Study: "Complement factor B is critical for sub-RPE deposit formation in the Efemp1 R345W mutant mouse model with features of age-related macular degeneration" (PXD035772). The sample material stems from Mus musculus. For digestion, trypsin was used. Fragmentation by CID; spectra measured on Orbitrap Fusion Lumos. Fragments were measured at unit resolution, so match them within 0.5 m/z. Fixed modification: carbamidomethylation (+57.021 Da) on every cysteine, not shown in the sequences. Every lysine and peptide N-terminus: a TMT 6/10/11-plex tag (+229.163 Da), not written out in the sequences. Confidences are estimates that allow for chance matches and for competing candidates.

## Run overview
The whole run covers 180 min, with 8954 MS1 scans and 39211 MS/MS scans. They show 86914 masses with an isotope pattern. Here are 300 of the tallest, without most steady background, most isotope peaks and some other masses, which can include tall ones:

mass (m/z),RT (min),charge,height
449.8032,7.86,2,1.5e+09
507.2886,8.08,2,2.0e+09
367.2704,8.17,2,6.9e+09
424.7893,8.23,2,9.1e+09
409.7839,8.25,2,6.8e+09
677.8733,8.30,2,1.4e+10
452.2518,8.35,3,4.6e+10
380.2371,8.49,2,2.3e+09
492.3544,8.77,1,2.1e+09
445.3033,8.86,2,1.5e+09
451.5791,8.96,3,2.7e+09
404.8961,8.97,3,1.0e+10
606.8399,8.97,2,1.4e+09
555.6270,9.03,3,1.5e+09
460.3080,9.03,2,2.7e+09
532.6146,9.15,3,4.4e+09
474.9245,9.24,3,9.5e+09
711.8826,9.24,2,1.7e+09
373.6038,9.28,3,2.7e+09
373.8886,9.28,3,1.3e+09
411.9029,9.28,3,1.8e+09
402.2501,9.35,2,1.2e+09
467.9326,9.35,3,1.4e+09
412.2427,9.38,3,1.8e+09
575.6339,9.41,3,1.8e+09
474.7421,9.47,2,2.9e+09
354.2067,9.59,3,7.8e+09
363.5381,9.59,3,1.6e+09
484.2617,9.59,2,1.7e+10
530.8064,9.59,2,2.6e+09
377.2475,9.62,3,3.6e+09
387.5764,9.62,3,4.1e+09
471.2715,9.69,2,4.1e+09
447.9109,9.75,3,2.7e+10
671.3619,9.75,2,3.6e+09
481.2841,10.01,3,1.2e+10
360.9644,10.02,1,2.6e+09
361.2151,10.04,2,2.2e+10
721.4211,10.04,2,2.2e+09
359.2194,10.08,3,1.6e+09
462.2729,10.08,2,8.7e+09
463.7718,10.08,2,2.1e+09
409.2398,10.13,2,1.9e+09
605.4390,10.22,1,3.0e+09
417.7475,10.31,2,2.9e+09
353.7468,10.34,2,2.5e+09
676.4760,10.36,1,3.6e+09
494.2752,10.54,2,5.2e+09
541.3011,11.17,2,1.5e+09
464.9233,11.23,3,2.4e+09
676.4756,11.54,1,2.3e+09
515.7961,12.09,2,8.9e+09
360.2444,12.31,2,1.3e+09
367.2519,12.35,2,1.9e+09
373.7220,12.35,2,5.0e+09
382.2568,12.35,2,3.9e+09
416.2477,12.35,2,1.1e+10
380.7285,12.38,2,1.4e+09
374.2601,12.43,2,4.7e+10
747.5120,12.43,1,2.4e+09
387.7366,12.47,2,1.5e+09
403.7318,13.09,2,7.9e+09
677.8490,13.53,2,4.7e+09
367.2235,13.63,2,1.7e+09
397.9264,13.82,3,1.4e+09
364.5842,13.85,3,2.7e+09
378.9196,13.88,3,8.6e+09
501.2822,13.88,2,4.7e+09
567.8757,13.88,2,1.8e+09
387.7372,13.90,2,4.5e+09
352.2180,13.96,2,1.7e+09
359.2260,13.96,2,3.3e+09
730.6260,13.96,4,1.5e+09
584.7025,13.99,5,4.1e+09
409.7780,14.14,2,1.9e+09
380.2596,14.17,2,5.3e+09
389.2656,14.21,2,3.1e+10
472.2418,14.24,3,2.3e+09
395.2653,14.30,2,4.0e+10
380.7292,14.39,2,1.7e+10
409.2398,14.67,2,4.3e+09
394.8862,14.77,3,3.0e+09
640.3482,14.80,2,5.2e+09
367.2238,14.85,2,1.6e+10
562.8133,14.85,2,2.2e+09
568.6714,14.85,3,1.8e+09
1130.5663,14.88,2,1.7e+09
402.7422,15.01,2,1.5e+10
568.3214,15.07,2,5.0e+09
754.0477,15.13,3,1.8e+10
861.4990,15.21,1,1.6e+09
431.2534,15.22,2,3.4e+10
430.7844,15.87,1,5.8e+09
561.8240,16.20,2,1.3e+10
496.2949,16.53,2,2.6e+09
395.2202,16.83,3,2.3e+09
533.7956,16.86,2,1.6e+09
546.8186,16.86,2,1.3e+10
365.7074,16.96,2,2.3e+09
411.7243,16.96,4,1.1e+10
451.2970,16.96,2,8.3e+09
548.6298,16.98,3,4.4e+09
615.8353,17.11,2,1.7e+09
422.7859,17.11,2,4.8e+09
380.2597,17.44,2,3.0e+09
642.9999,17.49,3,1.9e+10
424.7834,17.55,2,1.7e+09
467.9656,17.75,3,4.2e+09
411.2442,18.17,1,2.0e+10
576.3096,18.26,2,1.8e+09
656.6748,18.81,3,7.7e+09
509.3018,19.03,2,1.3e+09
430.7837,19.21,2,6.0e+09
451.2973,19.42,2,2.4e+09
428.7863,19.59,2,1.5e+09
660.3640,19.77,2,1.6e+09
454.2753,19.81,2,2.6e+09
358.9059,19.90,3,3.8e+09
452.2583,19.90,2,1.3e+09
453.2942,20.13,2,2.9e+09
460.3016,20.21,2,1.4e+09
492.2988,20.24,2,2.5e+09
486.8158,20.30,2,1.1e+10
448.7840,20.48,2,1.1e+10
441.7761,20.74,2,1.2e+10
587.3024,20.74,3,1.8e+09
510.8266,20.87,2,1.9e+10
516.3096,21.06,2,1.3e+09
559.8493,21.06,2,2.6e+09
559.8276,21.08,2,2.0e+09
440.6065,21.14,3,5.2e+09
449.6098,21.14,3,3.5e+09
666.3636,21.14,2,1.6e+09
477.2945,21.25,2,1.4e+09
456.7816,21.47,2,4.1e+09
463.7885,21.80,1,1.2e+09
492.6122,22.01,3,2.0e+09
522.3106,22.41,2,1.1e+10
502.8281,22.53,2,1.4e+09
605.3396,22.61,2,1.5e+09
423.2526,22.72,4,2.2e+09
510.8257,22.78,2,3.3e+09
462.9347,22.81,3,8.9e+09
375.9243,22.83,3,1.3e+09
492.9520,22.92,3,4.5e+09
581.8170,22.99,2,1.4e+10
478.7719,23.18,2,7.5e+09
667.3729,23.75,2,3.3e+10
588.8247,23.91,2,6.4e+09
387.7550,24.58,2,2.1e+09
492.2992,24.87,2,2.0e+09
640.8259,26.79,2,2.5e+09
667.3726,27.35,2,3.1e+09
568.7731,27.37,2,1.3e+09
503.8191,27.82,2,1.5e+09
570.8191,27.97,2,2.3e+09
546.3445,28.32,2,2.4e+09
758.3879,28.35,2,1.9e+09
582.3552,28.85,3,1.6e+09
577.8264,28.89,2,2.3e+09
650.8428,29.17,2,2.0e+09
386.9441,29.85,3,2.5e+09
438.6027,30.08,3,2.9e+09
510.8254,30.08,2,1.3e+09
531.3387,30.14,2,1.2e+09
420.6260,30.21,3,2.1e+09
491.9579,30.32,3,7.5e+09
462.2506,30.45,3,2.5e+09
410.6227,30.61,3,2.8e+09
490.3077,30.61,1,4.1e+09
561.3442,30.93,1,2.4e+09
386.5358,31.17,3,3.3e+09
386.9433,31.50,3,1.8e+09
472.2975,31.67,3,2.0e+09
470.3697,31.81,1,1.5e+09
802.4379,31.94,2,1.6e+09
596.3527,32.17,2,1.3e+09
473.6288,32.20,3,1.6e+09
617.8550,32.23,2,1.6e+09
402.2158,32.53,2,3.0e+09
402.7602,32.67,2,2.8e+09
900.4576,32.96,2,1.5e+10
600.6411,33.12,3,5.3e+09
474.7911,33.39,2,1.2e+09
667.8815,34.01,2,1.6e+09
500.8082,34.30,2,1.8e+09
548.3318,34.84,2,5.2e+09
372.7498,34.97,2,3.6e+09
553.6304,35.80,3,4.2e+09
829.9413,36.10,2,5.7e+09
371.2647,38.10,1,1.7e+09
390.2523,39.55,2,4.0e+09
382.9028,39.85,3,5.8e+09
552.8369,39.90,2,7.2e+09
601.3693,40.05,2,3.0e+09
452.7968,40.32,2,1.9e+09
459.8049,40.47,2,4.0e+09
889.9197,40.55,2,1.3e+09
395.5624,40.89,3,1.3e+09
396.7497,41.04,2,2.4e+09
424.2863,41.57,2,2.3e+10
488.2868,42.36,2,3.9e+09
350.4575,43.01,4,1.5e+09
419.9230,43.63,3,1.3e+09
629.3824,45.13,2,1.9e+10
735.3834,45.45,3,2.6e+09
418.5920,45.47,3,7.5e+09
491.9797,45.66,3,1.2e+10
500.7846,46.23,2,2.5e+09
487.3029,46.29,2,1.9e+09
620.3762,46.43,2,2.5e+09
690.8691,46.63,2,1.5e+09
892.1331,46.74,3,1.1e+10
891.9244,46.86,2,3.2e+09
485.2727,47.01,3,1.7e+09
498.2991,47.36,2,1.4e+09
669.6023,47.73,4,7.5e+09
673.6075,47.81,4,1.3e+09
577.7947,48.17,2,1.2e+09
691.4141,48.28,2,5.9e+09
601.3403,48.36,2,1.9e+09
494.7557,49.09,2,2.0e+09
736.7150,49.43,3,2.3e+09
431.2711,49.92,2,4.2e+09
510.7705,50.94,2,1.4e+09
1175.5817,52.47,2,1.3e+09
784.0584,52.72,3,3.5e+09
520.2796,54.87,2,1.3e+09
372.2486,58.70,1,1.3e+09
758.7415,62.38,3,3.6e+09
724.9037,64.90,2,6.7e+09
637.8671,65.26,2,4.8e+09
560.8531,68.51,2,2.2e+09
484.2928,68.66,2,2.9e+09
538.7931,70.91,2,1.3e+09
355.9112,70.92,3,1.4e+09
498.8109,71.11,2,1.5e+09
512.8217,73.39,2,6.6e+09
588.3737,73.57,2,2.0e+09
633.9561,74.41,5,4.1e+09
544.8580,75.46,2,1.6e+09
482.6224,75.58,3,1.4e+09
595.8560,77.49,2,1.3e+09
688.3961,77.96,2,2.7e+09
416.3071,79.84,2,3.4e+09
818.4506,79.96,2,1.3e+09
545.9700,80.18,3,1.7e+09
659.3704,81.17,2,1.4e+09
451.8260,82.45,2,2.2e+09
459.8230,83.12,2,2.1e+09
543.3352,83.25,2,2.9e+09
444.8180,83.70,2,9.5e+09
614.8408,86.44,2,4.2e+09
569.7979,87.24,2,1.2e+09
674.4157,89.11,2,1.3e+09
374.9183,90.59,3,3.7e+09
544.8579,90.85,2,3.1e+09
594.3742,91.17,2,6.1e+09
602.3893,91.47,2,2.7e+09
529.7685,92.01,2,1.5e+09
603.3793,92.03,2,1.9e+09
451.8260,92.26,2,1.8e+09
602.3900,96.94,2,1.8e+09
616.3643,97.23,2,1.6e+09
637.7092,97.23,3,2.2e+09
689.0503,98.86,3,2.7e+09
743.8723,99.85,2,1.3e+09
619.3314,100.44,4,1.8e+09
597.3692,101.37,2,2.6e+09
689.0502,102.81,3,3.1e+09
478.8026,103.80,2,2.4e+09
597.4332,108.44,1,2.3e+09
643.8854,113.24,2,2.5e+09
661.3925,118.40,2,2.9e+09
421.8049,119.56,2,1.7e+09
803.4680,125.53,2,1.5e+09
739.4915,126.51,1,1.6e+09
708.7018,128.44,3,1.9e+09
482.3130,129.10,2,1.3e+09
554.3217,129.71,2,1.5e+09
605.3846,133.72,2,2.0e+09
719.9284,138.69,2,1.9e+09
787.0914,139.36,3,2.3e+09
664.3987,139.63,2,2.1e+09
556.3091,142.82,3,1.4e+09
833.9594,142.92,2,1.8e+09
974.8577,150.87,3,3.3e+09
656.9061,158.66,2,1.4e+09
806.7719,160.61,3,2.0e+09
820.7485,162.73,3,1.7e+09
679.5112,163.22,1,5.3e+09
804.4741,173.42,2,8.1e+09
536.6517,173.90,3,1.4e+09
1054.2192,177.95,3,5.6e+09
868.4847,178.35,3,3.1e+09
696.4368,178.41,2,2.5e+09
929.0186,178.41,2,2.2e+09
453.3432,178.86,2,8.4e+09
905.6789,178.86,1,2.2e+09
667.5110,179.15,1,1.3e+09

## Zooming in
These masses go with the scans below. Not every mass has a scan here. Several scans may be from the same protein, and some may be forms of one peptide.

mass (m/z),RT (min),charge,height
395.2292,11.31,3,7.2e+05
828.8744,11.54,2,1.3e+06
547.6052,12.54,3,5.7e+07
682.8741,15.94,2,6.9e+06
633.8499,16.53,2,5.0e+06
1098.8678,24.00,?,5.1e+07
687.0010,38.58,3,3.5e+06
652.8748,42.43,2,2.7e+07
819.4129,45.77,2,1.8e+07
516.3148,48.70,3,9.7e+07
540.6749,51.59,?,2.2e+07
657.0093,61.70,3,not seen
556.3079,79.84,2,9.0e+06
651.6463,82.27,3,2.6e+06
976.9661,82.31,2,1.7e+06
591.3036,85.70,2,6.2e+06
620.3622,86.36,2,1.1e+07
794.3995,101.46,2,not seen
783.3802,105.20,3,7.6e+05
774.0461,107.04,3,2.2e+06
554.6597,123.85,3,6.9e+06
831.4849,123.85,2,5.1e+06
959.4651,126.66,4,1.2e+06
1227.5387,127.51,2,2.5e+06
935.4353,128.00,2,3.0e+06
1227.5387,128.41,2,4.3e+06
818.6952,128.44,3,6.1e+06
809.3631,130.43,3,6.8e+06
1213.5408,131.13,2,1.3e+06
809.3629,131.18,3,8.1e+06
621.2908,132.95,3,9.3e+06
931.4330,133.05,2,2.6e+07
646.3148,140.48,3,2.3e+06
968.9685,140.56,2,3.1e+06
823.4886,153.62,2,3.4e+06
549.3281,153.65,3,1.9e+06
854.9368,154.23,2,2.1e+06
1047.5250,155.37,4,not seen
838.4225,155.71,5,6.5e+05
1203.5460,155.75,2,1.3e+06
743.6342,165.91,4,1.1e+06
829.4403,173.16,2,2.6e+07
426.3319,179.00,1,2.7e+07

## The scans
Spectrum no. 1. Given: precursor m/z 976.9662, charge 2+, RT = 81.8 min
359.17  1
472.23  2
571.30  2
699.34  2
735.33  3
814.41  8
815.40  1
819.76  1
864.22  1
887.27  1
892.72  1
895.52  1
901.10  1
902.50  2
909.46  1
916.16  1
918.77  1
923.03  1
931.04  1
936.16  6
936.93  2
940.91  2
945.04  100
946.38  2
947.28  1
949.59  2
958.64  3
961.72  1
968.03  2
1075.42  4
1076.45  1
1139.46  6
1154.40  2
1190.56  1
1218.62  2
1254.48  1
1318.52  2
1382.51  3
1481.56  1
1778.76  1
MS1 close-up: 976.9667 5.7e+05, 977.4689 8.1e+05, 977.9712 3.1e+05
Matched peaks: {"b1": 359.17, "b2": 472.23, "b3": 571.30, "b4": 699.34, "y6": 735.33, "b5": 814.41, "b5 13C": 815.40, "parent-H2O 2+": 968.03, "y9": 1139.46, "y11": 1382.51, "b13": 1778.76}
Plausible peptides:
1. ELVQDM[+15.9949]QESVNMER [99%]
Source protein: Rod cGMP-specific 3',5'-cyclic phosphodiesterase subunit beta (Pde6b, P23440)

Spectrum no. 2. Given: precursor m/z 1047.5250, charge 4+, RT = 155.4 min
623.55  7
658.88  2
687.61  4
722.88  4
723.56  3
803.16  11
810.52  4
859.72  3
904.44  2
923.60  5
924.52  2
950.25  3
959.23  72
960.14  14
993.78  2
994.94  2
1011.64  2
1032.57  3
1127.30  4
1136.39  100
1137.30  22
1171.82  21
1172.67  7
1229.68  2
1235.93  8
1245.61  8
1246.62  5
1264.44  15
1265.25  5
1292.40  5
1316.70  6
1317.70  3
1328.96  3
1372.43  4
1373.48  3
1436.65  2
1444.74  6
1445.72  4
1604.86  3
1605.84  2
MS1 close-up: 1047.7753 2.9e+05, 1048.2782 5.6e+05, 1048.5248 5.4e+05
Matched peaks: {"y4": 723.56, "y13 2+": 803.16, "y5": 810.52, "b6": 904.44, "y6": 923.60, "y6 13C": 924.52, "b17 2+": 959.23, "b7": 1032.57, "y20 2+": 1136.39, "y21 2+": 1171.82, "b9": 1245.61, "b9 13C": 1246.62, "y23 2+": 1264.44, "b24 2+": 1292.40, "b10": 1316.70, "b10 13C": 1317.70, "y24 2+": 1328.96, "y25 2+": 1372.43, "b12": 1444.74, "b12 13C": 1445.72, "y13": 1604.86, "y13 13C": 1605.84}
Plausible peptides:
1. DTTEDLQNVAGASEGQAPGEQAALPAGQTQVLSEM[+15.9949]AK [99%]
Source protein: Protein TMED8 (Tmed8, Q3UHI4)

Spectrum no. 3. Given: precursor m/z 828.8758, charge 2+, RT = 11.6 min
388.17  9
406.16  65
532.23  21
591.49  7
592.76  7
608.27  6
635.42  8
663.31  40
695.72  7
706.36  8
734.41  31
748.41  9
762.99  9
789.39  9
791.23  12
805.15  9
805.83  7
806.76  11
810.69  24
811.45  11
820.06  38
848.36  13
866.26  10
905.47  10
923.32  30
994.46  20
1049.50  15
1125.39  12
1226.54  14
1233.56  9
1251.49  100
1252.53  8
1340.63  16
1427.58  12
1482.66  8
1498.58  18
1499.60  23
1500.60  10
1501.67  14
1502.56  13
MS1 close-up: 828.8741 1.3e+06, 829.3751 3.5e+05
Matched peaks: {"y4-H2O": 388.17, "y4": 406.16, "b3": 532.23, "y6": 608.27, "a4": 635.42, "b4": 663.31, "a5": 706.36, "b5": 734.41, "b6": 791.23, "parent-H2O 2+": 820.06, "b7": 848.36, "y10": 866.26, "b8": 905.47, "y11": 923.32, "y12": 994.46, "b10": 1049.50, "y13": 1125.39, "y14": 1226.54, "b12-H2O": 1233.56, "b12": 1251.49, "b12 13C": 1252.53, "y15": 1340.63, "b15": 1482.66}
Plausible peptides:
1. SNTMAGGGGSSDSSGR [99%]
Source protein: Telomeric repeat-binding factor 2 (Terf2, O35144)

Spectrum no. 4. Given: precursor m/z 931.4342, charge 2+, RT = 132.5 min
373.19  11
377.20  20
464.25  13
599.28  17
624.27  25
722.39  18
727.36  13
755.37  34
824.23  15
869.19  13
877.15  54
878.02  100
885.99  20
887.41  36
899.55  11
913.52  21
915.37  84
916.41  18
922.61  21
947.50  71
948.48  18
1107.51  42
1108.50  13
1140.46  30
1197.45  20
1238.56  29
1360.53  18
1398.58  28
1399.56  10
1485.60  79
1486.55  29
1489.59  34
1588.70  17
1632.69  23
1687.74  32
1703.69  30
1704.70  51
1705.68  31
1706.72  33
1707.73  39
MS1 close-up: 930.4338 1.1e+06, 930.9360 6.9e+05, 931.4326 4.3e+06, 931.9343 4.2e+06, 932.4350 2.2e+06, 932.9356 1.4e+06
Matched peaks: {"y3": 373.19, "b1": 377.20, "b2": 464.25, "b3": 624.27, "y6": 722.39, "a4": 727.36, "b4": 755.37, "a5": 887.41, "b5": 915.37, "b5 13C": 916.41, "parent-H2O 2+": 922.61, "y8": 947.50, "y8 13C": 948.48, "y9": 1107.51, "y9 13C": 1108.50, "b7": 1140.46, "b8": 1197.45, "y10": 1238.56, "b9": 1360.53, "y11": 1398.58, "y11 13C": 1399.56, "y12": 1485.60, "y12 13C": 1486.55, "b10": 1489.59, "b11": 1588.70, "b12": 1687.74}
Plausible peptides:
1. FSCMCPQGYEVVR [99%]
Source protein: EGF-containing fibulin-like extracellular matrix protein 1 (Efemp1, Q8BPB5)

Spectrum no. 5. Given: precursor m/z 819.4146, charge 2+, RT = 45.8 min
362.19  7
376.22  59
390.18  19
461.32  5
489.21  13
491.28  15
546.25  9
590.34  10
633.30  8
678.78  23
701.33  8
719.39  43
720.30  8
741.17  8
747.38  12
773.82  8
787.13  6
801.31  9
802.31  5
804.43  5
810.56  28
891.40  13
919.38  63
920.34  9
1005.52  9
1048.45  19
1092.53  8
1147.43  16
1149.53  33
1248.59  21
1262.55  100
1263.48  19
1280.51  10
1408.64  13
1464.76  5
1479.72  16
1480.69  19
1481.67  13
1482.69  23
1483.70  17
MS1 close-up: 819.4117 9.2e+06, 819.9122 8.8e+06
Matched peaks: {"a1": 362.19, "y1": 376.22, "b1": 390.18, "a2": 461.32, "b2": 489.21, "y2": 491.28, "b3": 546.25, "y3": 590.34, "b4": 633.30, "y4-H2O": 701.33, "y4": 719.39, "y4 13C": 720.30, "b5": 747.38, "b6": 804.43, "parent-H2O 2+": 810.56, "y6": 891.40, "b7": 919.38, "b7 13C": 920.34, "y7": 1005.52, "b8": 1048.45, "y8": 1092.53, "b9": 1147.43, "y9": 1149.53, "y10": 1248.59, "b10": 1262.55, "b10 13C": 1263.48}
Plausible peptides:
1. CVGSNGDEVDK [99%]
Source protein: ADAMTS-like protein 4 (Adamtsl4, Q80T21)

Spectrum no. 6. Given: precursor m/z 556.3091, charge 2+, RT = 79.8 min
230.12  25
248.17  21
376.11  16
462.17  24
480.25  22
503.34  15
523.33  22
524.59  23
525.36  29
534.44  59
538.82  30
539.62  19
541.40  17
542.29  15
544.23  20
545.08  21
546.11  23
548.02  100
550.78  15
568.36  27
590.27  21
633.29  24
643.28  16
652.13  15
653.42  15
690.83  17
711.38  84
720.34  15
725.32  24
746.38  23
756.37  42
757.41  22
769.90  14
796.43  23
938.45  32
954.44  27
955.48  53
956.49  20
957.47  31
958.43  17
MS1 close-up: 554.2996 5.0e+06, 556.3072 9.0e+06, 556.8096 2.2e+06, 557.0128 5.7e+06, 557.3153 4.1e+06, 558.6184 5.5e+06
Matched peaks: {"b2-H2O": 462.17, "b2": 480.25}
Plausible peptides:
1. SYPFVNR [40%]
2. other [60%]
Source protein: Telomeric repeat-binding factor 2 (Terf2, O35144), if the peptide is right

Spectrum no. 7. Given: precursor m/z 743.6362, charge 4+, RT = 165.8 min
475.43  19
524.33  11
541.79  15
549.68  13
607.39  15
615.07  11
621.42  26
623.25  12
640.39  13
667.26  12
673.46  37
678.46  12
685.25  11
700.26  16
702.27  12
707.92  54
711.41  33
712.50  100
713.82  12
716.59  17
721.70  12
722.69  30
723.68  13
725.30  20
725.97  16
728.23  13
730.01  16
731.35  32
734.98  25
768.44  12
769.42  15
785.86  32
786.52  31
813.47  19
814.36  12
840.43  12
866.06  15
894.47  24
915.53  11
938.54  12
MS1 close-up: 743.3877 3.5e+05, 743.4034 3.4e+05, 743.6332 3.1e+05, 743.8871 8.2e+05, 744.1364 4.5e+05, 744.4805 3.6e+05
Matched peaks: {"b4": 640.39, "y15 3+": 673.46, "y16 3+": 711.41, "y10 2+": 712.50, "b5": 769.42, "y11 2+": 785.86, "b6": 840.43, "y12 2+": 866.06, "y13 2+": 894.47}
Plausible peptides:
1. PLSIEADDNGCFPLDGHVLCRK [90%]

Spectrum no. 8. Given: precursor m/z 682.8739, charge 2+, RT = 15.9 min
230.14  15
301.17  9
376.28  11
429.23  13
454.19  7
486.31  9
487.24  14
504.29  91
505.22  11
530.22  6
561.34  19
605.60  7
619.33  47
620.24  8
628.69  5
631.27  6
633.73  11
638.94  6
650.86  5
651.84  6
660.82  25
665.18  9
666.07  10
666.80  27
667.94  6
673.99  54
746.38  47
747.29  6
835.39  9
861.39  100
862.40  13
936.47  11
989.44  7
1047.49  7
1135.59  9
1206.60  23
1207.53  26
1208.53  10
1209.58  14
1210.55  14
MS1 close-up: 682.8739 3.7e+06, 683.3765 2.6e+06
Matched peaks: {"b1": 301.17, "y1": 376.28, "b2": 429.23, "y2-H2O": 486.31, "y2-NH3": 487.24, "y2": 504.29, "y2 13C": 505.22, "b3": 530.22, "y3": 619.33, "y3 13C": 620.24, "b4": 631.27, "parent-H2O 2+": 673.99, "b5": 746.38, "b5 13C": 747.29, "y5": 835.39, "b6": 861.39, "b6 13C": 862.40, "y6": 936.47, "b7": 989.44, "y7-NH3": 1047.49}
Plausible peptides:
1. AQTTDDQK [99%]
Source protein: Pleckstrin homology domain-containing family S member 1 (Plekhs1, Q8BW88)

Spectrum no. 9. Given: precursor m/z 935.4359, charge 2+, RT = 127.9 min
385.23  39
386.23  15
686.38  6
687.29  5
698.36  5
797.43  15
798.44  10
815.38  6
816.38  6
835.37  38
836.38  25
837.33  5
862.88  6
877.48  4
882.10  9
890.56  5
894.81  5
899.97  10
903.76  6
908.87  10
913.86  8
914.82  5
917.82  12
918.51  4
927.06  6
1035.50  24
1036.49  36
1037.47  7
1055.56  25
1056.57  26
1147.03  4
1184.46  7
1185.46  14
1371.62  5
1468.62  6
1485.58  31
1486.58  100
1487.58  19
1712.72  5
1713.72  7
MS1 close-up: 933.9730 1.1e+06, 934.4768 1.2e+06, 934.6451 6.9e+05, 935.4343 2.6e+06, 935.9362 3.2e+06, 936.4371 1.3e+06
Matched peaks: {"y3": 385.23, "y5": 686.38, "y6-H2O": 797.43, "y6-H2O 13C": 798.44, "y6": 815.38, "b5": 835.37, "b5 13C": 836.38, "y8": 1035.50, "b7": 1055.56, "b8": 1184.46, "b10-NH3": 1468.62, "b10": 1485.58}
Plausible peptides:
1. TQCTDGYEWDPIR [80%]
2. other [20%]
Source protein: EGF-containing fibulin-like extracellular matrix protein 1 (Efemp1, Q8BPB5), if the peptide is right

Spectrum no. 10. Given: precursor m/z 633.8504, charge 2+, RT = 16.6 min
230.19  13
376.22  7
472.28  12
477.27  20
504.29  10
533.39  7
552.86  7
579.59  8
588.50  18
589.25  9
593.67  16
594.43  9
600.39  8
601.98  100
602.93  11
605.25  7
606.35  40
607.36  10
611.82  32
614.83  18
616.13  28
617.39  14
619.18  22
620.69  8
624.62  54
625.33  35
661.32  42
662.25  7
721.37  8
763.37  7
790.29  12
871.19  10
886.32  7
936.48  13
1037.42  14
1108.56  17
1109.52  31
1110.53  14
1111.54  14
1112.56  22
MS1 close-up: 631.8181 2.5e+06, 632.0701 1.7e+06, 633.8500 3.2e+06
Matched peaks: {"y1": 376.22, "y2": 477.27, "y3": 606.35, "y3 13C": 607.36, "parent-H2O 2+": 624.62, "b4": 661.32, "b4 13C": 662.25, "y4": 721.37, "b5": 790.29, "y6": 936.48}
Plausible peptides:
1. TNTDETK [99%]
Source protein: Exophilin-5 (Exph5, Q0VAV2)

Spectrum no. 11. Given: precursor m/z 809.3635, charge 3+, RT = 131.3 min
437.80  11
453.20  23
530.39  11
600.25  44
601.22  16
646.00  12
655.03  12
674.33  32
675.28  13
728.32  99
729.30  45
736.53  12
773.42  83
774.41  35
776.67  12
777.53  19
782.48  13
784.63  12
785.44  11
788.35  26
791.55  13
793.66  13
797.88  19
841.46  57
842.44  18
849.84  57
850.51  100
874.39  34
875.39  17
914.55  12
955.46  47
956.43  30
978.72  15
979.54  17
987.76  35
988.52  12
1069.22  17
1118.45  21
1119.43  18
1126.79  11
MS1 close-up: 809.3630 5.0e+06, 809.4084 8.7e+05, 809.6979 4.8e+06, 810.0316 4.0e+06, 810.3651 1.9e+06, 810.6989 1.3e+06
Matched peaks: {"y3": 453.20, "y4": 600.25, "y4 13C": 601.22, "b10-H2O 2+": 646.00, "b10 2+": 655.03, "b5": 674.33, "b5 13C": 675.28, "y5": 728.32, "y5 13C": 729.30, "b11 2+": 736.53, "b6": 773.42, "b6 13C": 774.41, "b12 2+": 793.66, "y6": 841.46, "y6 13C": 842.44, "b13 2+": 849.84, "b7": 874.39, "b7 13C": 875.39, "y7": 955.46, "y7 13C": 956.43, "b15 2+": 987.76, "b16 2+": 1069.22, "y8": 1118.45, "y8 13C": 1119.43, "b17 2+": 1126.79}
Plausible peptides:
1. NSDGAVTW[+3.9949]DEYNIQM[+15.9949]YDR [85%]
2. other [15%]
Source protein: Reticulocalbin-2 (Rcn2, Q8BP92)

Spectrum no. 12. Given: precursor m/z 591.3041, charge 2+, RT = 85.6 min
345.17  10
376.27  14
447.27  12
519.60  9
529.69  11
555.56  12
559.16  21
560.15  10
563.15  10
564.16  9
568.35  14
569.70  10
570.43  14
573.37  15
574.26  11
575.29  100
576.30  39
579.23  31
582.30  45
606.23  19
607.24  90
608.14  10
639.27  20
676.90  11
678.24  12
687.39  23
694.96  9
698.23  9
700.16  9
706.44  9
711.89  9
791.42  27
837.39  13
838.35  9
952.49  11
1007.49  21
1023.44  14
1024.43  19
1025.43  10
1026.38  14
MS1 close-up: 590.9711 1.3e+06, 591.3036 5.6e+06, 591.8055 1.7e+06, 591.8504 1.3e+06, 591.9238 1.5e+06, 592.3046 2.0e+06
Matched peaks: {"b1": 345.17, "y5": 575.29, "y5 13C": 576.30, "a3": 579.23, "parent-H2O 2+": 582.30, "b3": 607.24, "b3 13C": 608.14, "b4": 678.24, "b5": 791.42, "y7": 837.39, "b7": 1007.49}
Plausible peptides:
1. DFDALSER [95%]
Source protein: ADP-ribosylation factor-like protein 13B (Arl13b, Q640N2)

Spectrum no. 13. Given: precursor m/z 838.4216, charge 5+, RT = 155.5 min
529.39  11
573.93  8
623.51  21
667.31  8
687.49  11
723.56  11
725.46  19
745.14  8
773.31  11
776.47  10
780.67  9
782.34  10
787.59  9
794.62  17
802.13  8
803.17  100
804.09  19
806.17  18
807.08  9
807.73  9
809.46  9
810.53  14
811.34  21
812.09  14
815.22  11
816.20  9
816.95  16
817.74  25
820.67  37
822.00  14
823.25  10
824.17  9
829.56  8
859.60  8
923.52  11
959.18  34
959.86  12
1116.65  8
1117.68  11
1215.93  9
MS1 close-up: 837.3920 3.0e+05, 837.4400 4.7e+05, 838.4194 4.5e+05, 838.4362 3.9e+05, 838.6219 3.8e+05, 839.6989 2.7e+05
Matched peaks: {"b3-H2O": 529.39, "b8 2+": 573.93, "y4": 723.56, "y13 2+": 803.17, "y5": 810.53, "y6": 923.52, "b17 2+": 959.18}
Plausible peptides:
1. DTTEDLQNVAGASEGQAPGEQAALPAGQTQVLSEM[+15.9949]AK picked at isotope +1 [50%]
2. other [50%]
Source protein: Protein TMED8 (Tmed8, Q3UHI4), if the peptide is right

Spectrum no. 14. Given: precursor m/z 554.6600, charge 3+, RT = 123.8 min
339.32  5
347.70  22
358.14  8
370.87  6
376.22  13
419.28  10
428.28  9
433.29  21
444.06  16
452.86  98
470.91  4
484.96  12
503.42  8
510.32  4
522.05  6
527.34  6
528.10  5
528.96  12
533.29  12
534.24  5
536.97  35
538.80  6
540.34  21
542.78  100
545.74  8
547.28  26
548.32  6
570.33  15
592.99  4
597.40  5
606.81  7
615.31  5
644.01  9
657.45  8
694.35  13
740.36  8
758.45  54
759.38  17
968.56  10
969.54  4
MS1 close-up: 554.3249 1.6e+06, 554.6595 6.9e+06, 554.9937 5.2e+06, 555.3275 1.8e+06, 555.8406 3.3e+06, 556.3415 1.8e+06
Matched peaks: {"y4 2+": 347.70, "y1-H2O": 358.14, "b5-H2O 2+": 370.87, "y1": 376.22, "b6-H2O 2+": 419.28, "b6 2+": 428.28, "y2": 433.29, "y6 2+": 452.86, "b7 2+": 484.96, "y7 2+": 503.42, "y3": 547.28, "y3 13C": 548.32, "b3": 570.33, "b9 2+": 615.31, "b10 2+": 644.01, "b4": 657.45, "y4": 694.35, "b5-H2O": 740.36, "b5": 758.45, "b5 13C": 759.38, "b7": 968.56, "b7 13C": 969.54}
Plausible peptides:
1. NILSTPIM[+15.9949]NGK [99%]
Source protein: Rod cGMP-specific 3',5'-cyclic phosphodiesterase subunit beta (Pde6b, P23440)

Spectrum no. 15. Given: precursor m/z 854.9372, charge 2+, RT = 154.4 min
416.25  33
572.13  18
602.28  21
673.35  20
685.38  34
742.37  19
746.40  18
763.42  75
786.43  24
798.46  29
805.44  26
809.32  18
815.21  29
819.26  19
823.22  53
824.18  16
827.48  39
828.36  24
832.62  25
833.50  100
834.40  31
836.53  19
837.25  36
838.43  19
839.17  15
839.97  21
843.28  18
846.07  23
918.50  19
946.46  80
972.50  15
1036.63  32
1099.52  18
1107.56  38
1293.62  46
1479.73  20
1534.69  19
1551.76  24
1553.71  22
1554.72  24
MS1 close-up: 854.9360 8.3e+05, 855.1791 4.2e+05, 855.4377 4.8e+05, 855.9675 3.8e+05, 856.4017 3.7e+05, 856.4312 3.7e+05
Matched peaks: {"y3 or b2": 416.25, "b3": 602.28, "b4": 673.35, "y6-NH3": 746.40, "y6": 763.42, "a5": 805.44, "b5": 833.50, "b5 13C": 834.40, "parent-H2O 2+": 846.07, "a6": 918.50, "b6": 946.46, "y8": 1036.63, "y9": 1107.56, "y10": 1293.62, "b11": 1534.69}
Plausible peptides:
1. GEWACIPYSQLR [99%]
Source protein: Fibronectin (Fn1, P11276)

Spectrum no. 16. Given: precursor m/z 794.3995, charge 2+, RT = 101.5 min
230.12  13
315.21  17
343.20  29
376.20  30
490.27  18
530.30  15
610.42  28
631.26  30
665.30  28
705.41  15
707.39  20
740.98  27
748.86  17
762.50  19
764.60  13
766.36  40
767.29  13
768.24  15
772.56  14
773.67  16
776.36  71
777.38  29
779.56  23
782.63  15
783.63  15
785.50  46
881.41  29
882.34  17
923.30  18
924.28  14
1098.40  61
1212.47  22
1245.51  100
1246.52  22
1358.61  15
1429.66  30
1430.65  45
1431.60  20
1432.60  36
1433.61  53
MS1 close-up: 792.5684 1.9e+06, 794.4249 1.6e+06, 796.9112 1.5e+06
Matched peaks: {"a1": 315.21, "b1": 343.20, "y1": 376.20, "b2": 490.27, "b3-NH3": 530.30, "y3": 665.30, "b4": 707.39, "a5": 766.36, "b5-H2O": 776.36, "b5-H2O 13C": 777.38, "parent-H2O 2+": 785.50, "y5": 881.41, "y5 13C": 882.34, "b6": 923.30, "y7": 1098.40, "b8": 1212.47, "y8": 1245.51, "y8 13C": 1246.52}
Plausible peptides:
1. IFGCSECEK [98%]
Source protein: Flt3-interacting zinc finger protein 1 (Fiz1, Q9WTJ4)

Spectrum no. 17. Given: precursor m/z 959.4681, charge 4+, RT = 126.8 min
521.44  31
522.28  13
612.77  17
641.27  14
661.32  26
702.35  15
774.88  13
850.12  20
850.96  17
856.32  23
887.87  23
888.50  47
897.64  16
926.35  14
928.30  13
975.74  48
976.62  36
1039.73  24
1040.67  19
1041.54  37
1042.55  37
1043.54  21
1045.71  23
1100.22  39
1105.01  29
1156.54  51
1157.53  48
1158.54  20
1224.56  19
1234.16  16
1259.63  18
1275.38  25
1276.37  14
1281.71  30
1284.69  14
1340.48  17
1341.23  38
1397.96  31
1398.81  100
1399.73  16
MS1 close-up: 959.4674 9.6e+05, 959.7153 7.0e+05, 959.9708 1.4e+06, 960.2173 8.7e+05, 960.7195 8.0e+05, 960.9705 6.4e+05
Matched peaks: {"y6 2+ or y2-H2O": 521.44, "y3": 702.35, "b15-H2O 2+": 888.50, "b15 2+": 897.64, "b16 2+ or y5-H2O": 926.35, "b17 2+": 975.74, "b19 2+": 1039.73, "y6": 1041.54, "y7": 1156.54, "b22-NH3 2+ or b22-H2O 2+": 1224.56, "b24 2+": 1340.48, "b25 2+": 1397.96}
Plausible peptides:
1. QLNQTASAPNHTADN[+0.9840]GVGAEEETLDPNQYYK [75%]
2. QLNQTASAPN[+0.9840]HTADNGVGAEEETLDPNQYYK [10%]
3. other [15%]
Source protein: Lysine--tRNA ligase (Kars1, Q99MN1)

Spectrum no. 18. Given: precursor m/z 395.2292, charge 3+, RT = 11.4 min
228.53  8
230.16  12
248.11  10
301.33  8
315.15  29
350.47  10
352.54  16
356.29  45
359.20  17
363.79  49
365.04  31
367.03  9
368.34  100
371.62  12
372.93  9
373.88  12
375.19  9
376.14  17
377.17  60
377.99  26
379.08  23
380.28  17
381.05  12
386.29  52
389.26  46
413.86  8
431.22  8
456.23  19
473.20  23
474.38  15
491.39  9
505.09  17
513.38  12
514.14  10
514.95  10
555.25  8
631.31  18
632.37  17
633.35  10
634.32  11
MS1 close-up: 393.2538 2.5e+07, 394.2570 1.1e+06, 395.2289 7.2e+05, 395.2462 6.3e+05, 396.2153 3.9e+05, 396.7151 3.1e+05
Matched peaks: {"y4 2+": 228.53, "b3 2+": 315.15, "y6 2+": 356.29, "y3": 359.20, "parent-H2O 3+": 389.26, "y4 or b2-NH3": 456.23, "b2": 473.20, "y5": 555.25}
Plausible peptides:
1. QDRVPPSR [99%]
Source protein: Fibronectin (Fn1, P11276)

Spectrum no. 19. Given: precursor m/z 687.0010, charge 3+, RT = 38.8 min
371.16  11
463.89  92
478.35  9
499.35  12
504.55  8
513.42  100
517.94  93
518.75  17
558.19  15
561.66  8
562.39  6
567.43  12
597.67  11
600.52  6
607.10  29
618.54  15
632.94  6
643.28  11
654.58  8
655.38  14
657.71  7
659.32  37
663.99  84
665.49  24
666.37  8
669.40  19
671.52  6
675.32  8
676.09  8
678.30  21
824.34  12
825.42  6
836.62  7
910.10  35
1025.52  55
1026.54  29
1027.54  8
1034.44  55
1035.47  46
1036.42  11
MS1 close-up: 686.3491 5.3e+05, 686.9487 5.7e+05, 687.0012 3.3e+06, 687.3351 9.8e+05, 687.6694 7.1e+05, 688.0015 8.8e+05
Matched peaks: {"b6 2+": 463.89, "b7 2+": 513.42, "y9 2+": 517.94, "b8 2+": 561.66, "y10 2+": 567.43, "b9 2+": 618.54, "b4": 669.40, "y7": 824.34, "y7 13C": 825.42, "b7": 1025.52, "b7 13C": 1026.54, "y9": 1034.44, "y9 13C": 1035.47}
Plausible peptides:
1. HSQSEQVPLCPTGM[+15.9949]SR [99%]
Source protein: Type IV collagen alpha 6 chain (Col4a6, Q9ESQ1)

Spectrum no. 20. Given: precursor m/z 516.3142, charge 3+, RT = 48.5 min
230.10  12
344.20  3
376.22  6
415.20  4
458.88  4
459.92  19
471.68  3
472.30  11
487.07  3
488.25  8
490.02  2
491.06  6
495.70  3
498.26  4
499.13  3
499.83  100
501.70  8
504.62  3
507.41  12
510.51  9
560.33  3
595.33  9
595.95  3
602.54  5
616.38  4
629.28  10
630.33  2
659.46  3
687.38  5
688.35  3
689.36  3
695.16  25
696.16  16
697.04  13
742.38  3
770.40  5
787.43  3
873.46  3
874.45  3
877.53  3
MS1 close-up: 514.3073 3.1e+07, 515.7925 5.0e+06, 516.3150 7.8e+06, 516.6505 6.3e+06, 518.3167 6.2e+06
Matched peaks: {"b1": 344.20, "y1": 376.22, "y6 2+": 459.92, "a3": 472.30, "parent-H2O 3+": 510.51, "y9 2+": 602.54, "y3-NH3": 616.38, "b4": 629.28, "b4 13C": 630.33, "y4-NH3": 687.38, "b5": 742.38}
Plausible peptides:
1. NGVELTATRK [95%]
Source protein: Neuroplastin (Nptn, P97300)

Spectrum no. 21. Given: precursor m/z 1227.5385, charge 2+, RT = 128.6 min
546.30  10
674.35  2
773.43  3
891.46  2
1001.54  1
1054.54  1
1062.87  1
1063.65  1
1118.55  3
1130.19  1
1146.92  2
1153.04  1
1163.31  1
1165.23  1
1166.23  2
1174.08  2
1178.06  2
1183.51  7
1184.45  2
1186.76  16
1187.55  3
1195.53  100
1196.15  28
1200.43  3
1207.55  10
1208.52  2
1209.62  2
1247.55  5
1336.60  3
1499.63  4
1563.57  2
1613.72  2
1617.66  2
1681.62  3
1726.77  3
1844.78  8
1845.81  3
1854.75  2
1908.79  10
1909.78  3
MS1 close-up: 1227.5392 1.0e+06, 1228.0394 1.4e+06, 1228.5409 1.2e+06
Against scan 11, the neutral mass is about 27.99 Da heavier. Recurring here: that scan's b5, b6 and y8.
Matched peaks: {"b3": 546.30, "b5": 674.35, "b6": 773.43, "y8": 1118.55, "b9": 1207.55, "b9 13C": 1208.52, "y9": 1247.55, "b10": 1336.60, "b11": 1499.63, "y11-NH3": 1563.57, "b12": 1613.72, "y12": 1681.62, "b13": 1726.77, "b14": 1854.75, "y15": 1908.79, "y15 13C": 1909.78}
Plausible peptides:
1. NSDGAVTW[+31.9898]DEYNIQM[+15.9949]YDR [85%]
2. other [15%]
Source protein: Reticulocalbin-2 (Rcn2, Q8BP92)

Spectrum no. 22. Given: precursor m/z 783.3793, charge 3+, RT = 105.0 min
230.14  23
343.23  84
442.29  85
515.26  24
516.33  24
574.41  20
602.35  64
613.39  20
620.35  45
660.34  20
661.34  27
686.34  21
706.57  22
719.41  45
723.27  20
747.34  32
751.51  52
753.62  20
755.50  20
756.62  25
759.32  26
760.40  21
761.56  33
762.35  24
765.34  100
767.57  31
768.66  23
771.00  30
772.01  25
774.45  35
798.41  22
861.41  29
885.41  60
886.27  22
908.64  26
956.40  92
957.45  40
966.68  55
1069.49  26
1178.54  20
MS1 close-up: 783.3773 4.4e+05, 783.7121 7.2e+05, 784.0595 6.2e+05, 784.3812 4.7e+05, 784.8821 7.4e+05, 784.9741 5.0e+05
Matched peaks: {"b3": 515.26, "y5": 661.34, "b11-H2O 2+": 723.27, "y6": 798.41, "b5": 861.41, "y7": 885.41, "y7 13C": 886.27, "y8": 956.40, "y8 13C": 957.45, "b15 2+": 966.68, "y9": 1069.49, "b8": 1178.54}
Plausible peptides:
1. AVDQW[+31.9898]STETIASHEDIER [85%]
2. other [15%]
Source protein: Galectin-3-binding protein (Lgals3bp, Q07797)

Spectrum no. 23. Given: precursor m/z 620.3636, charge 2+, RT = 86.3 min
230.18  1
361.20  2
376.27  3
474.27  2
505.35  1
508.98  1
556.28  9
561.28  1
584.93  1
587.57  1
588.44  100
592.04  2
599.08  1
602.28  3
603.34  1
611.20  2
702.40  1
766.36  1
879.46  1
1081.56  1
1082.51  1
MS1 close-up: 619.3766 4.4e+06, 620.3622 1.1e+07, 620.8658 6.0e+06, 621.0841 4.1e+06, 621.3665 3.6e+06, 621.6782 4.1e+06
Matched peaks: {"b1": 361.20, "y1": 376.27, "b2": 474.27, "b3": 561.28, "parent-H2O 2+": 611.20}
Plausible peptides:
1. MLSGM[+15.9949]VK [90%]
Source protein: Lysine--tRNA ligase (Kars1, Q99MN1)

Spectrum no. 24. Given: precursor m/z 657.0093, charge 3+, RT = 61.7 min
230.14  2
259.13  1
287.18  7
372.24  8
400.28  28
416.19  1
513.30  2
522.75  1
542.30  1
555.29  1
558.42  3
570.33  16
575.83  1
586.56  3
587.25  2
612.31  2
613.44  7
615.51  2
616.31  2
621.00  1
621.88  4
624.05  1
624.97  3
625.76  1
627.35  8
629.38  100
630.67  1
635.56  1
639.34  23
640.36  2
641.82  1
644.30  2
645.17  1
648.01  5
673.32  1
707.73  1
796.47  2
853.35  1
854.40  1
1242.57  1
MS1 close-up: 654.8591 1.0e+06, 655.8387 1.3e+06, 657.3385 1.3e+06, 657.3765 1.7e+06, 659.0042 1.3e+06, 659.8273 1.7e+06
Matched peaks: none made
Plausible peptides: unidentified

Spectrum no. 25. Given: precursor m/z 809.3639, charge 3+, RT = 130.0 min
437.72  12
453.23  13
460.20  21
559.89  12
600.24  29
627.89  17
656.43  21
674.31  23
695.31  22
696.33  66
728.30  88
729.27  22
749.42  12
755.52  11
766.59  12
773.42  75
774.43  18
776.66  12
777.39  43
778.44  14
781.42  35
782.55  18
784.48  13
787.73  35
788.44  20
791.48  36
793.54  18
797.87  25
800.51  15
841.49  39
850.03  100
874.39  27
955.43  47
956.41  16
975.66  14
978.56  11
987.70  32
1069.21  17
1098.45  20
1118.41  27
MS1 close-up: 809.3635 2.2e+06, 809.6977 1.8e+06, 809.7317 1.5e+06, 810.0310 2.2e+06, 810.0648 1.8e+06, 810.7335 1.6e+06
Same precursor as scan 11. Recurring here: that scan's b15 2+, b16 2+, y3, y4, y5, y6, y7 and y8.
Matched peaks: {"y3": 453.23, "y8 2+": 559.89, "y4": 600.24, "b5": 674.31, "y5": 728.30, "y5 13C": 729.27, "b6": 773.42, "b6 13C": 774.43, "b12-H2O 2+": 784.48, "b12 2+": 793.54, "y6": 841.49, "b13 2+": 850.03, "b7": 874.39, "y7": 955.43, "y7 13C": 956.41, "b15-H2O 2+": 978.56, "b15 2+": 987.70, "b16 2+": 1069.21, "y8": 1118.41}
Plausible peptides:
1. NSDGAVTW[+3.9949]DEYNIQM[+15.9949]YDR [85%]
2. other [15%]
Source protein: Reticulocalbin-2 (Rcn2, Q8BP92)

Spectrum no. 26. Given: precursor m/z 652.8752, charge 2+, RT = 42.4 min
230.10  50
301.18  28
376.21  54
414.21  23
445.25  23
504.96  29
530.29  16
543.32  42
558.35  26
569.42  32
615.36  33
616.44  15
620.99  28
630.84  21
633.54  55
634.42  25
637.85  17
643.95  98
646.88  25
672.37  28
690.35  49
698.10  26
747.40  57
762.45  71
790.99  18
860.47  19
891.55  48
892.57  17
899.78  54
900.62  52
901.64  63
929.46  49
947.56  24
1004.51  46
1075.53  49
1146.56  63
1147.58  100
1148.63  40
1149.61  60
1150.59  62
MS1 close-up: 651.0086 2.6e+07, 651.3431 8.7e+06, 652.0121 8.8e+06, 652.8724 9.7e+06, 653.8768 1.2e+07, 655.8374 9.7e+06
Matched peaks: {"b1": 301.18, "y1": 376.21, "b2": 414.21, "b3": 543.32, "y3": 633.54, "y3 13C": 634.42, "parent-H2O 2+": 643.95, "b4": 672.37, "y4": 762.45, "y5": 891.55, "y5 13C": 892.57, "b6": 929.46, "y6": 1004.51}
Plausible peptides:
1. ALEEQEK [99%]
Source protein: ADP-ribosylation factor-like protein 13B (Arl13b, Q640N2) (or a close relative)

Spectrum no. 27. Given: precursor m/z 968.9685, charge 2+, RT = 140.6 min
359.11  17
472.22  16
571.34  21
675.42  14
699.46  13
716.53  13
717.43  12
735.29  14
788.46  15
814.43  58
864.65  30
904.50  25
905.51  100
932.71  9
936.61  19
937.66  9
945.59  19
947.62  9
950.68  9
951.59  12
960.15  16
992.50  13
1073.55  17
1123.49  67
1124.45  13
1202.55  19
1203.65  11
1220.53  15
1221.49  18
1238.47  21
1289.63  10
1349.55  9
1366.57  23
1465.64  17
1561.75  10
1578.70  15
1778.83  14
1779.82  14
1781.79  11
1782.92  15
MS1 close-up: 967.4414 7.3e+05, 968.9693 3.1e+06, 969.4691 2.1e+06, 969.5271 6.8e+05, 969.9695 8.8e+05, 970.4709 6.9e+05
Against scan 1, this peptide measures about 16.00 Da lighter. Shared peaks include that scan's b1, b2, b3, b4, b5 and y6. Moved by the same mass: scan 1's y9 to 1123.49, y11 to 1366.57.
Matched peaks: {"b1": 359.11, "b2": 472.22, "b3": 571.34, "b4": 699.46, "y6": 735.29, "b5": 814.43, "b6": 945.59, "parent-H2O 2+": 960.15, "y8": 992.50, "b7": 1073.55, "y9": 1123.49, "y9 13C": 1124.45, "b8": 1202.55, "b8 13C": 1203.65, "y10-H2O": 1220.53, "y10-NH3": 1221.49, "y10": 1238.47, "b9": 1289.63, "y11-NH3": 1349.55, "y11": 1366.57, "y12": 1465.64, "y13-NH3": 1561.75, "y13": 1578.70}
Plausible peptides:
1. ELVQDMQESVNMER [99%]
Source protein: Rod cGMP-specific 3',5'-cyclic phosphodiesterase subunit beta (Pde6b, P23440)

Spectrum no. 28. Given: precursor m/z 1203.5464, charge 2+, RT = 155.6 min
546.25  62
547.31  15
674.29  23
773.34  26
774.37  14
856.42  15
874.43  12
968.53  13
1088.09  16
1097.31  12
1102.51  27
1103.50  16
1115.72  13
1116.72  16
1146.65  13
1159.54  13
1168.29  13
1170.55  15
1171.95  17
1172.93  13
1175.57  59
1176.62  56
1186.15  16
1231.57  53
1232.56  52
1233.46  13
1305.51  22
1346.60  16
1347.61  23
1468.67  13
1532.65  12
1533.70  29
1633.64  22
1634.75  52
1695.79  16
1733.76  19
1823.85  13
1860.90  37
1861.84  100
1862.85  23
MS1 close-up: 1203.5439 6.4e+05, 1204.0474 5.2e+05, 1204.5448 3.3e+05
Relative to scan 11, this peptide measures about 19.99 Da lighter. Shared peaks include that scan's b5, b6 and b7.
Matched peaks: {"b3": 546.25, "b3 13C": 547.31, "b5": 674.29, "b6": 773.34, "b6 13C": 774.37, "b7-H2O": 856.42, "b7": 874.43, "y8": 1102.51, "y8 13C": 1103.50, "b9": 1175.57, "y9": 1231.57, "y9 13C": 1232.56, "y10": 1346.60, "y11": 1532.65, "y12": 1633.64, "y15": 1860.90}
Plausible peptides:
1. NSDGAVTWDEYNIQMYDR [90%]
Source protein: Reticulocalbin-2 (Rcn2, Q8BP92)

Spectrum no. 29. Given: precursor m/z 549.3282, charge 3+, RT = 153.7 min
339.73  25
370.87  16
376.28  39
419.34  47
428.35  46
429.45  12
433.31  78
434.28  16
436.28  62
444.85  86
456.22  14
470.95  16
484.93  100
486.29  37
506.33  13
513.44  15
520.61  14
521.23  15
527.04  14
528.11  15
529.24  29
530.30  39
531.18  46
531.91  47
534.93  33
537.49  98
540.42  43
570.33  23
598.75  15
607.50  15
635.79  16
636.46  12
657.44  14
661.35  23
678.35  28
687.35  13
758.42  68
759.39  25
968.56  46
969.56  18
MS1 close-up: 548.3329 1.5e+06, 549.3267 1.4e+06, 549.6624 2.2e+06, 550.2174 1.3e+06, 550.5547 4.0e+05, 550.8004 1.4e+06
Compared with scan 14, this peptide measures about 16.00 Da lighter. Shared peaks include scan 14's b3, b4, b5, b6 2+, b7, b7 2+, y1 and y2. Moved by the same mass, divided by the ion's charge: that scan's b9 2+ to 607.50, b10 2+ to 635.79, y4 to 678.35, y4 2+ to 339.73, y6 2+ to 444.85.
Matched peaks: {"y4 2+": 339.73, "b5-H2O 2+": 370.87, "y1": 376.28, "b6-H2O 2+": 419.34, "b6 2+": 428.35, "y2": 433.31, "y2 13C": 434.28, "y6 2+": 444.85, "b7 2+": 484.93, "b3": 570.33, "b9 2+": 607.50, "b10 2+": 635.79, "b4": 657.44, "y4-NH3": 661.35, "y4": 678.35, "b5": 758.42, "b5 13C": 759.39, "b7": 968.56, "b7 13C": 969.56}
Plausible peptides:
1. NILSTPIMNGK [99%]
Source protein: Rod cGMP-specific 3',5'-cyclic phosphodiesterase subunit beta (Pde6b, P23440)

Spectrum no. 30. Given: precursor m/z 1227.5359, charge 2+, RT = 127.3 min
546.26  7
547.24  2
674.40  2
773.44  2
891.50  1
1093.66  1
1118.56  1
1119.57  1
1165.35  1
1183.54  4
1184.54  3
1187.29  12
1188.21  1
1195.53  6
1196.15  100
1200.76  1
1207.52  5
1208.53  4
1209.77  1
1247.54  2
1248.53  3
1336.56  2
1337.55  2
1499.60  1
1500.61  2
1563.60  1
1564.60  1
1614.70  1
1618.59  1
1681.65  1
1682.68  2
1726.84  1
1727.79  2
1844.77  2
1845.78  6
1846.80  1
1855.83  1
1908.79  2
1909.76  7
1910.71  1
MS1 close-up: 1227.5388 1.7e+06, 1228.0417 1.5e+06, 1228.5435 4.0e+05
Matched peaks: {"b3": 546.26, "b3 13C": 547.24, "b6": 773.44, "b9": 1207.52, "b9 13C": 1208.53, "y9": 1247.54, "b10": 1336.56, "b11": 1499.60, "y15": 1908.79}
Plausible peptides:
1. NSDGAVTW[+31.9898]DEYNIQM[+15.9949]YDR [40%]
2. other [60%]
Source protein: Reticulocalbin-2 (Rcn2, Q8BP92), if the peptide is right

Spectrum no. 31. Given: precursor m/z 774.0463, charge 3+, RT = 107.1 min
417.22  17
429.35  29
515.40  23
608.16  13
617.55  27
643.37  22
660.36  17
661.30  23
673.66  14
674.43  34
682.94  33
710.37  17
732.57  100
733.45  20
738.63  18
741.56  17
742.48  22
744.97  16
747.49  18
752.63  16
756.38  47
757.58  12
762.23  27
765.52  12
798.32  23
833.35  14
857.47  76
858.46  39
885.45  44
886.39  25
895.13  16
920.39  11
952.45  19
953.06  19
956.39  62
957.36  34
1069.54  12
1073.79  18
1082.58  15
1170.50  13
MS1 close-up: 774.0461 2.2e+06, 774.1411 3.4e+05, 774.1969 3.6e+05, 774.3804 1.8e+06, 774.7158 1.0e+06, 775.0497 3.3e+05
Compared with scan 22, the neutral mass is about 28.00 Da lighter. The peaks in common include that scan's b3, y5, y6, y7, y8 and y9. Moved by the same mass: scan 22's b5 to 833.35.
Matched peaks: {"y3": 417.22, "b3": 515.40, "b4": 643.37, "y5": 661.30, "b10 2+": 682.94, "y6": 798.32, "b5": 833.35, "y7": 885.45, "y7 13C": 886.39, "b14 2+": 895.13, "b6": 920.39, "y8": 956.39, "y8 13C": 957.36, "y9": 1069.54, "b17 2+": 1073.79, "y10": 1170.50}
Plausible peptides:
1. AVDQW[+3.9949]STETIASHEDIER [90%]
Source protein: Galectin-3-binding protein (Lgals3bp, Q07797)

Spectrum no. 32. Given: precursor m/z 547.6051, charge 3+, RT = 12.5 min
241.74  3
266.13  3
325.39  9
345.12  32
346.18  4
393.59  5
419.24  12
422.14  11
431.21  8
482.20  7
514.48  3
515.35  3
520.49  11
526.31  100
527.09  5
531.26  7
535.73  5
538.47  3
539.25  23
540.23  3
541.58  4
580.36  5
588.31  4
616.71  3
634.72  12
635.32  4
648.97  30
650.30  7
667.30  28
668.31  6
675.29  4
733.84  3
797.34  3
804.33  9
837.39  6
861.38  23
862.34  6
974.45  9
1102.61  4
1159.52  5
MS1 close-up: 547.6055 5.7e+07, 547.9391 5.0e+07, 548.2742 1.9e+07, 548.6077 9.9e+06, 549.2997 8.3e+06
Matched peaks: {"y4 2+": 241.74, "y3": 345.12, "y8 2+": 419.24, "b7-H2O 2+": 422.14, "b7 2+": 431.21, "y4": 482.20, "b3": 531.26, "y5": 539.25, "y5 13C": 540.23, "parent-H2O 3+": 541.58, "b10 2+": 580.36, "b4": 588.31, "b11 2+": 648.97, "y6-NH3": 650.30, "y6": 667.30, "y6 13C": 668.31, "b5": 675.29, "b13 2+": 733.84, "b6": 804.33, "y8": 837.39, "b7": 861.38, "b7 13C": 862.34, "b8": 974.45, "b9": 1102.61, "b10": 1159.52}
Plausible peptides:
1. GPM[+15.9949]GSEGIQGHP[+15.9949]GR [45%]
2. GP[+15.9949]MGSEGIQGHP[+15.9949]GR [30%]
3. other [25%]
Source protein: Type IV collagen alpha 6 chain (Col4a6, Q9ESQ1), if the peptide is right

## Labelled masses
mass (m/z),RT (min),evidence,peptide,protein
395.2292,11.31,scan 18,QDRVPPSR,Fn1
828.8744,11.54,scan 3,SNTMAGGGGSSDSSGR,Terf2
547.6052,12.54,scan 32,GPM[+15.9949]GSEGIQGHP[+15.9949]GR (only a guess),"Col4a6, if the peptide is right"
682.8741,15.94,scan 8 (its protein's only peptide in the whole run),AQTTDDQK,Plekhs1 (rests on one peptide)
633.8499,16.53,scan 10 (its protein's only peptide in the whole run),TNTDETK,Exph5 (rests on one peptide)
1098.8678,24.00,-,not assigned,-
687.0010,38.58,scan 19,HSQSEQVPLCPTGM[+15.9949]SR,Col4a6
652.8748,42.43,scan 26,ALEEQEK,Arl13b (or a close relative)
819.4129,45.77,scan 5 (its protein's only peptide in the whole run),CVGSNGDEVDK,Adamtsl4 (rests on one peptide)
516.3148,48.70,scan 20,NGVELTATRK,Nptn
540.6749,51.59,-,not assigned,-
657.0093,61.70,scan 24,not assigned,-
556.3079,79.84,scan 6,SYPFVNR (only a guess),"Terf2, if the peptide is right"
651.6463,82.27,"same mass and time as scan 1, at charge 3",ELVQDM[+15.9949]QESVNMER,Pde6b
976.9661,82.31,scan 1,ELVQDM[+15.9949]QESVNMER,Pde6b
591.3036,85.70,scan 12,DFDALSER,Arl13b
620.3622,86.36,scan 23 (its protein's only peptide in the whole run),MLSGM[+15.9949]VK,Kars1 (rests on one peptide)
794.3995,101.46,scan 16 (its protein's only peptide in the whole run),IFGCSECEK,Fiz1 (rests on one peptide)
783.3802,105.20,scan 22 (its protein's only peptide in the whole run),AVDQW[+31.9898]STETIASHEDIER,Lgals3bp (rests on one peptide)
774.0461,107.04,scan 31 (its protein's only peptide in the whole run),AVDQW[+3.9949]STETIASHEDIER,Lgals3bp (rests on one peptide)
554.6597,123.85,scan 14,NILSTPIM[+15.9949]NGK,Pde6b
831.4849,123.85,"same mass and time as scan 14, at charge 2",NILSTPIM[+15.9949]NGK,Pde6b
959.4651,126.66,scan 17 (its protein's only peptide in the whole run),QLNQTASAPNHTADN[+0.9840]GVGAEEETLDPNQYYK (site uncertain),Kars1 (rests on one peptide)
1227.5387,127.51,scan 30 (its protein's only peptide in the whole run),NSDGAVTW[+31.9898]DEYNIQM[+15.9949]YDR (only a guess),"Rcn2, if the peptide is right (rests on one peptide)"
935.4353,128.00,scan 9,TQCTDGYEWDPIR (uncertain),"Efemp1, if the peptide is right"
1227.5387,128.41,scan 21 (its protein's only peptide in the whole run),NSDGAVTW[+31.9898]DEYNIQM[+15.9949]YDR,Rcn2 (rests on one peptide)
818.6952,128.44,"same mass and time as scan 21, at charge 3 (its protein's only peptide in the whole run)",NSDGAVTW[+31.9898]DEYNIQM[+15.9949]YDR,Rcn2 (rests on one peptide)
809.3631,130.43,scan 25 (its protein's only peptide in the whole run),NSDGAVTW[+3.9949]DEYNIQM[+15.9949]YDR,Rcn2 (rests on one peptide)
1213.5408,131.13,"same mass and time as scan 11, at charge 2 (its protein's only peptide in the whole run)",NSDGAVTW[+3.9949]DEYNIQM[+15.9949]YDR,Rcn2 (rests on one peptide)
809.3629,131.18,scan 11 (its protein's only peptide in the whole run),NSDGAVTW[+3.9949]DEYNIQM[+15.9949]YDR,Rcn2 (rests on one peptide)
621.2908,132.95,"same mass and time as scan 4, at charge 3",FSCMCPQGYEVVR,Efemp1
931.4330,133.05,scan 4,FSCMCPQGYEVVR,Efemp1
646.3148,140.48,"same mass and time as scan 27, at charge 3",ELVQDMQESVNMER,Pde6b
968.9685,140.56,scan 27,ELVQDMQESVNMER,Pde6b
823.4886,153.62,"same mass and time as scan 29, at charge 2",NILSTPIMNGK,Pde6b
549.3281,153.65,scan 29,NILSTPIMNGK,Pde6b
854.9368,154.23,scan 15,GEWACIPYSQLR,Fn1
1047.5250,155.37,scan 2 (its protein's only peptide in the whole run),DTTEDLQNVAGASEGQAPGEQAALPAGQTQVLSEM[+15.9949]AK,Tmed8 (rests on one peptide)
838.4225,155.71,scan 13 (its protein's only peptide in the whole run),DTTEDLQNVAGASEGQAPGEQAALPAGQTQVLSEM[+15.9949]AK picked at isotope +1 (uncertain),"Tmed8, if the peptide is right (rests on one peptide)"
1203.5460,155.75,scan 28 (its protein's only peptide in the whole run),NSDGAVTWDEYNIQMYDR,Rcn2 (rests on one peptide)
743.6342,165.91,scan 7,PLSIEADDNGCFPLDGHVLCRK,-
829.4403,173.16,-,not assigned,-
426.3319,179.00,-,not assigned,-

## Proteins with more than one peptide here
- Scans 1, 14, 27 and 29: 2 peptides of Rod cGMP-specific 3',5'-cyclic phosphodiesterase subunit beta (Pde6b, P23440). These scans cover residues 61-74 and 174-184 of its 856 residues.
- Scans 12 and 26: 2 peptides of ADP-ribosylation factor-like protein 13B (Arl13b, Q640N2). These scans cover residues 193-200 and 210-216 of its 427 residues. 1 of the peptides could also come from a close relative.
- Scans 15 and 18: 2 peptides of Fibronectin (Fn1, P11276). These scans cover residues 504-515 and 1493-1500 of its 2477 residues.
- Scans 17 and 23: 2 peptides of Lysine--tRNA ligase (Kars1, Q99MN1). These scans cover residues 46-76 and 355-361 of its 595 residues.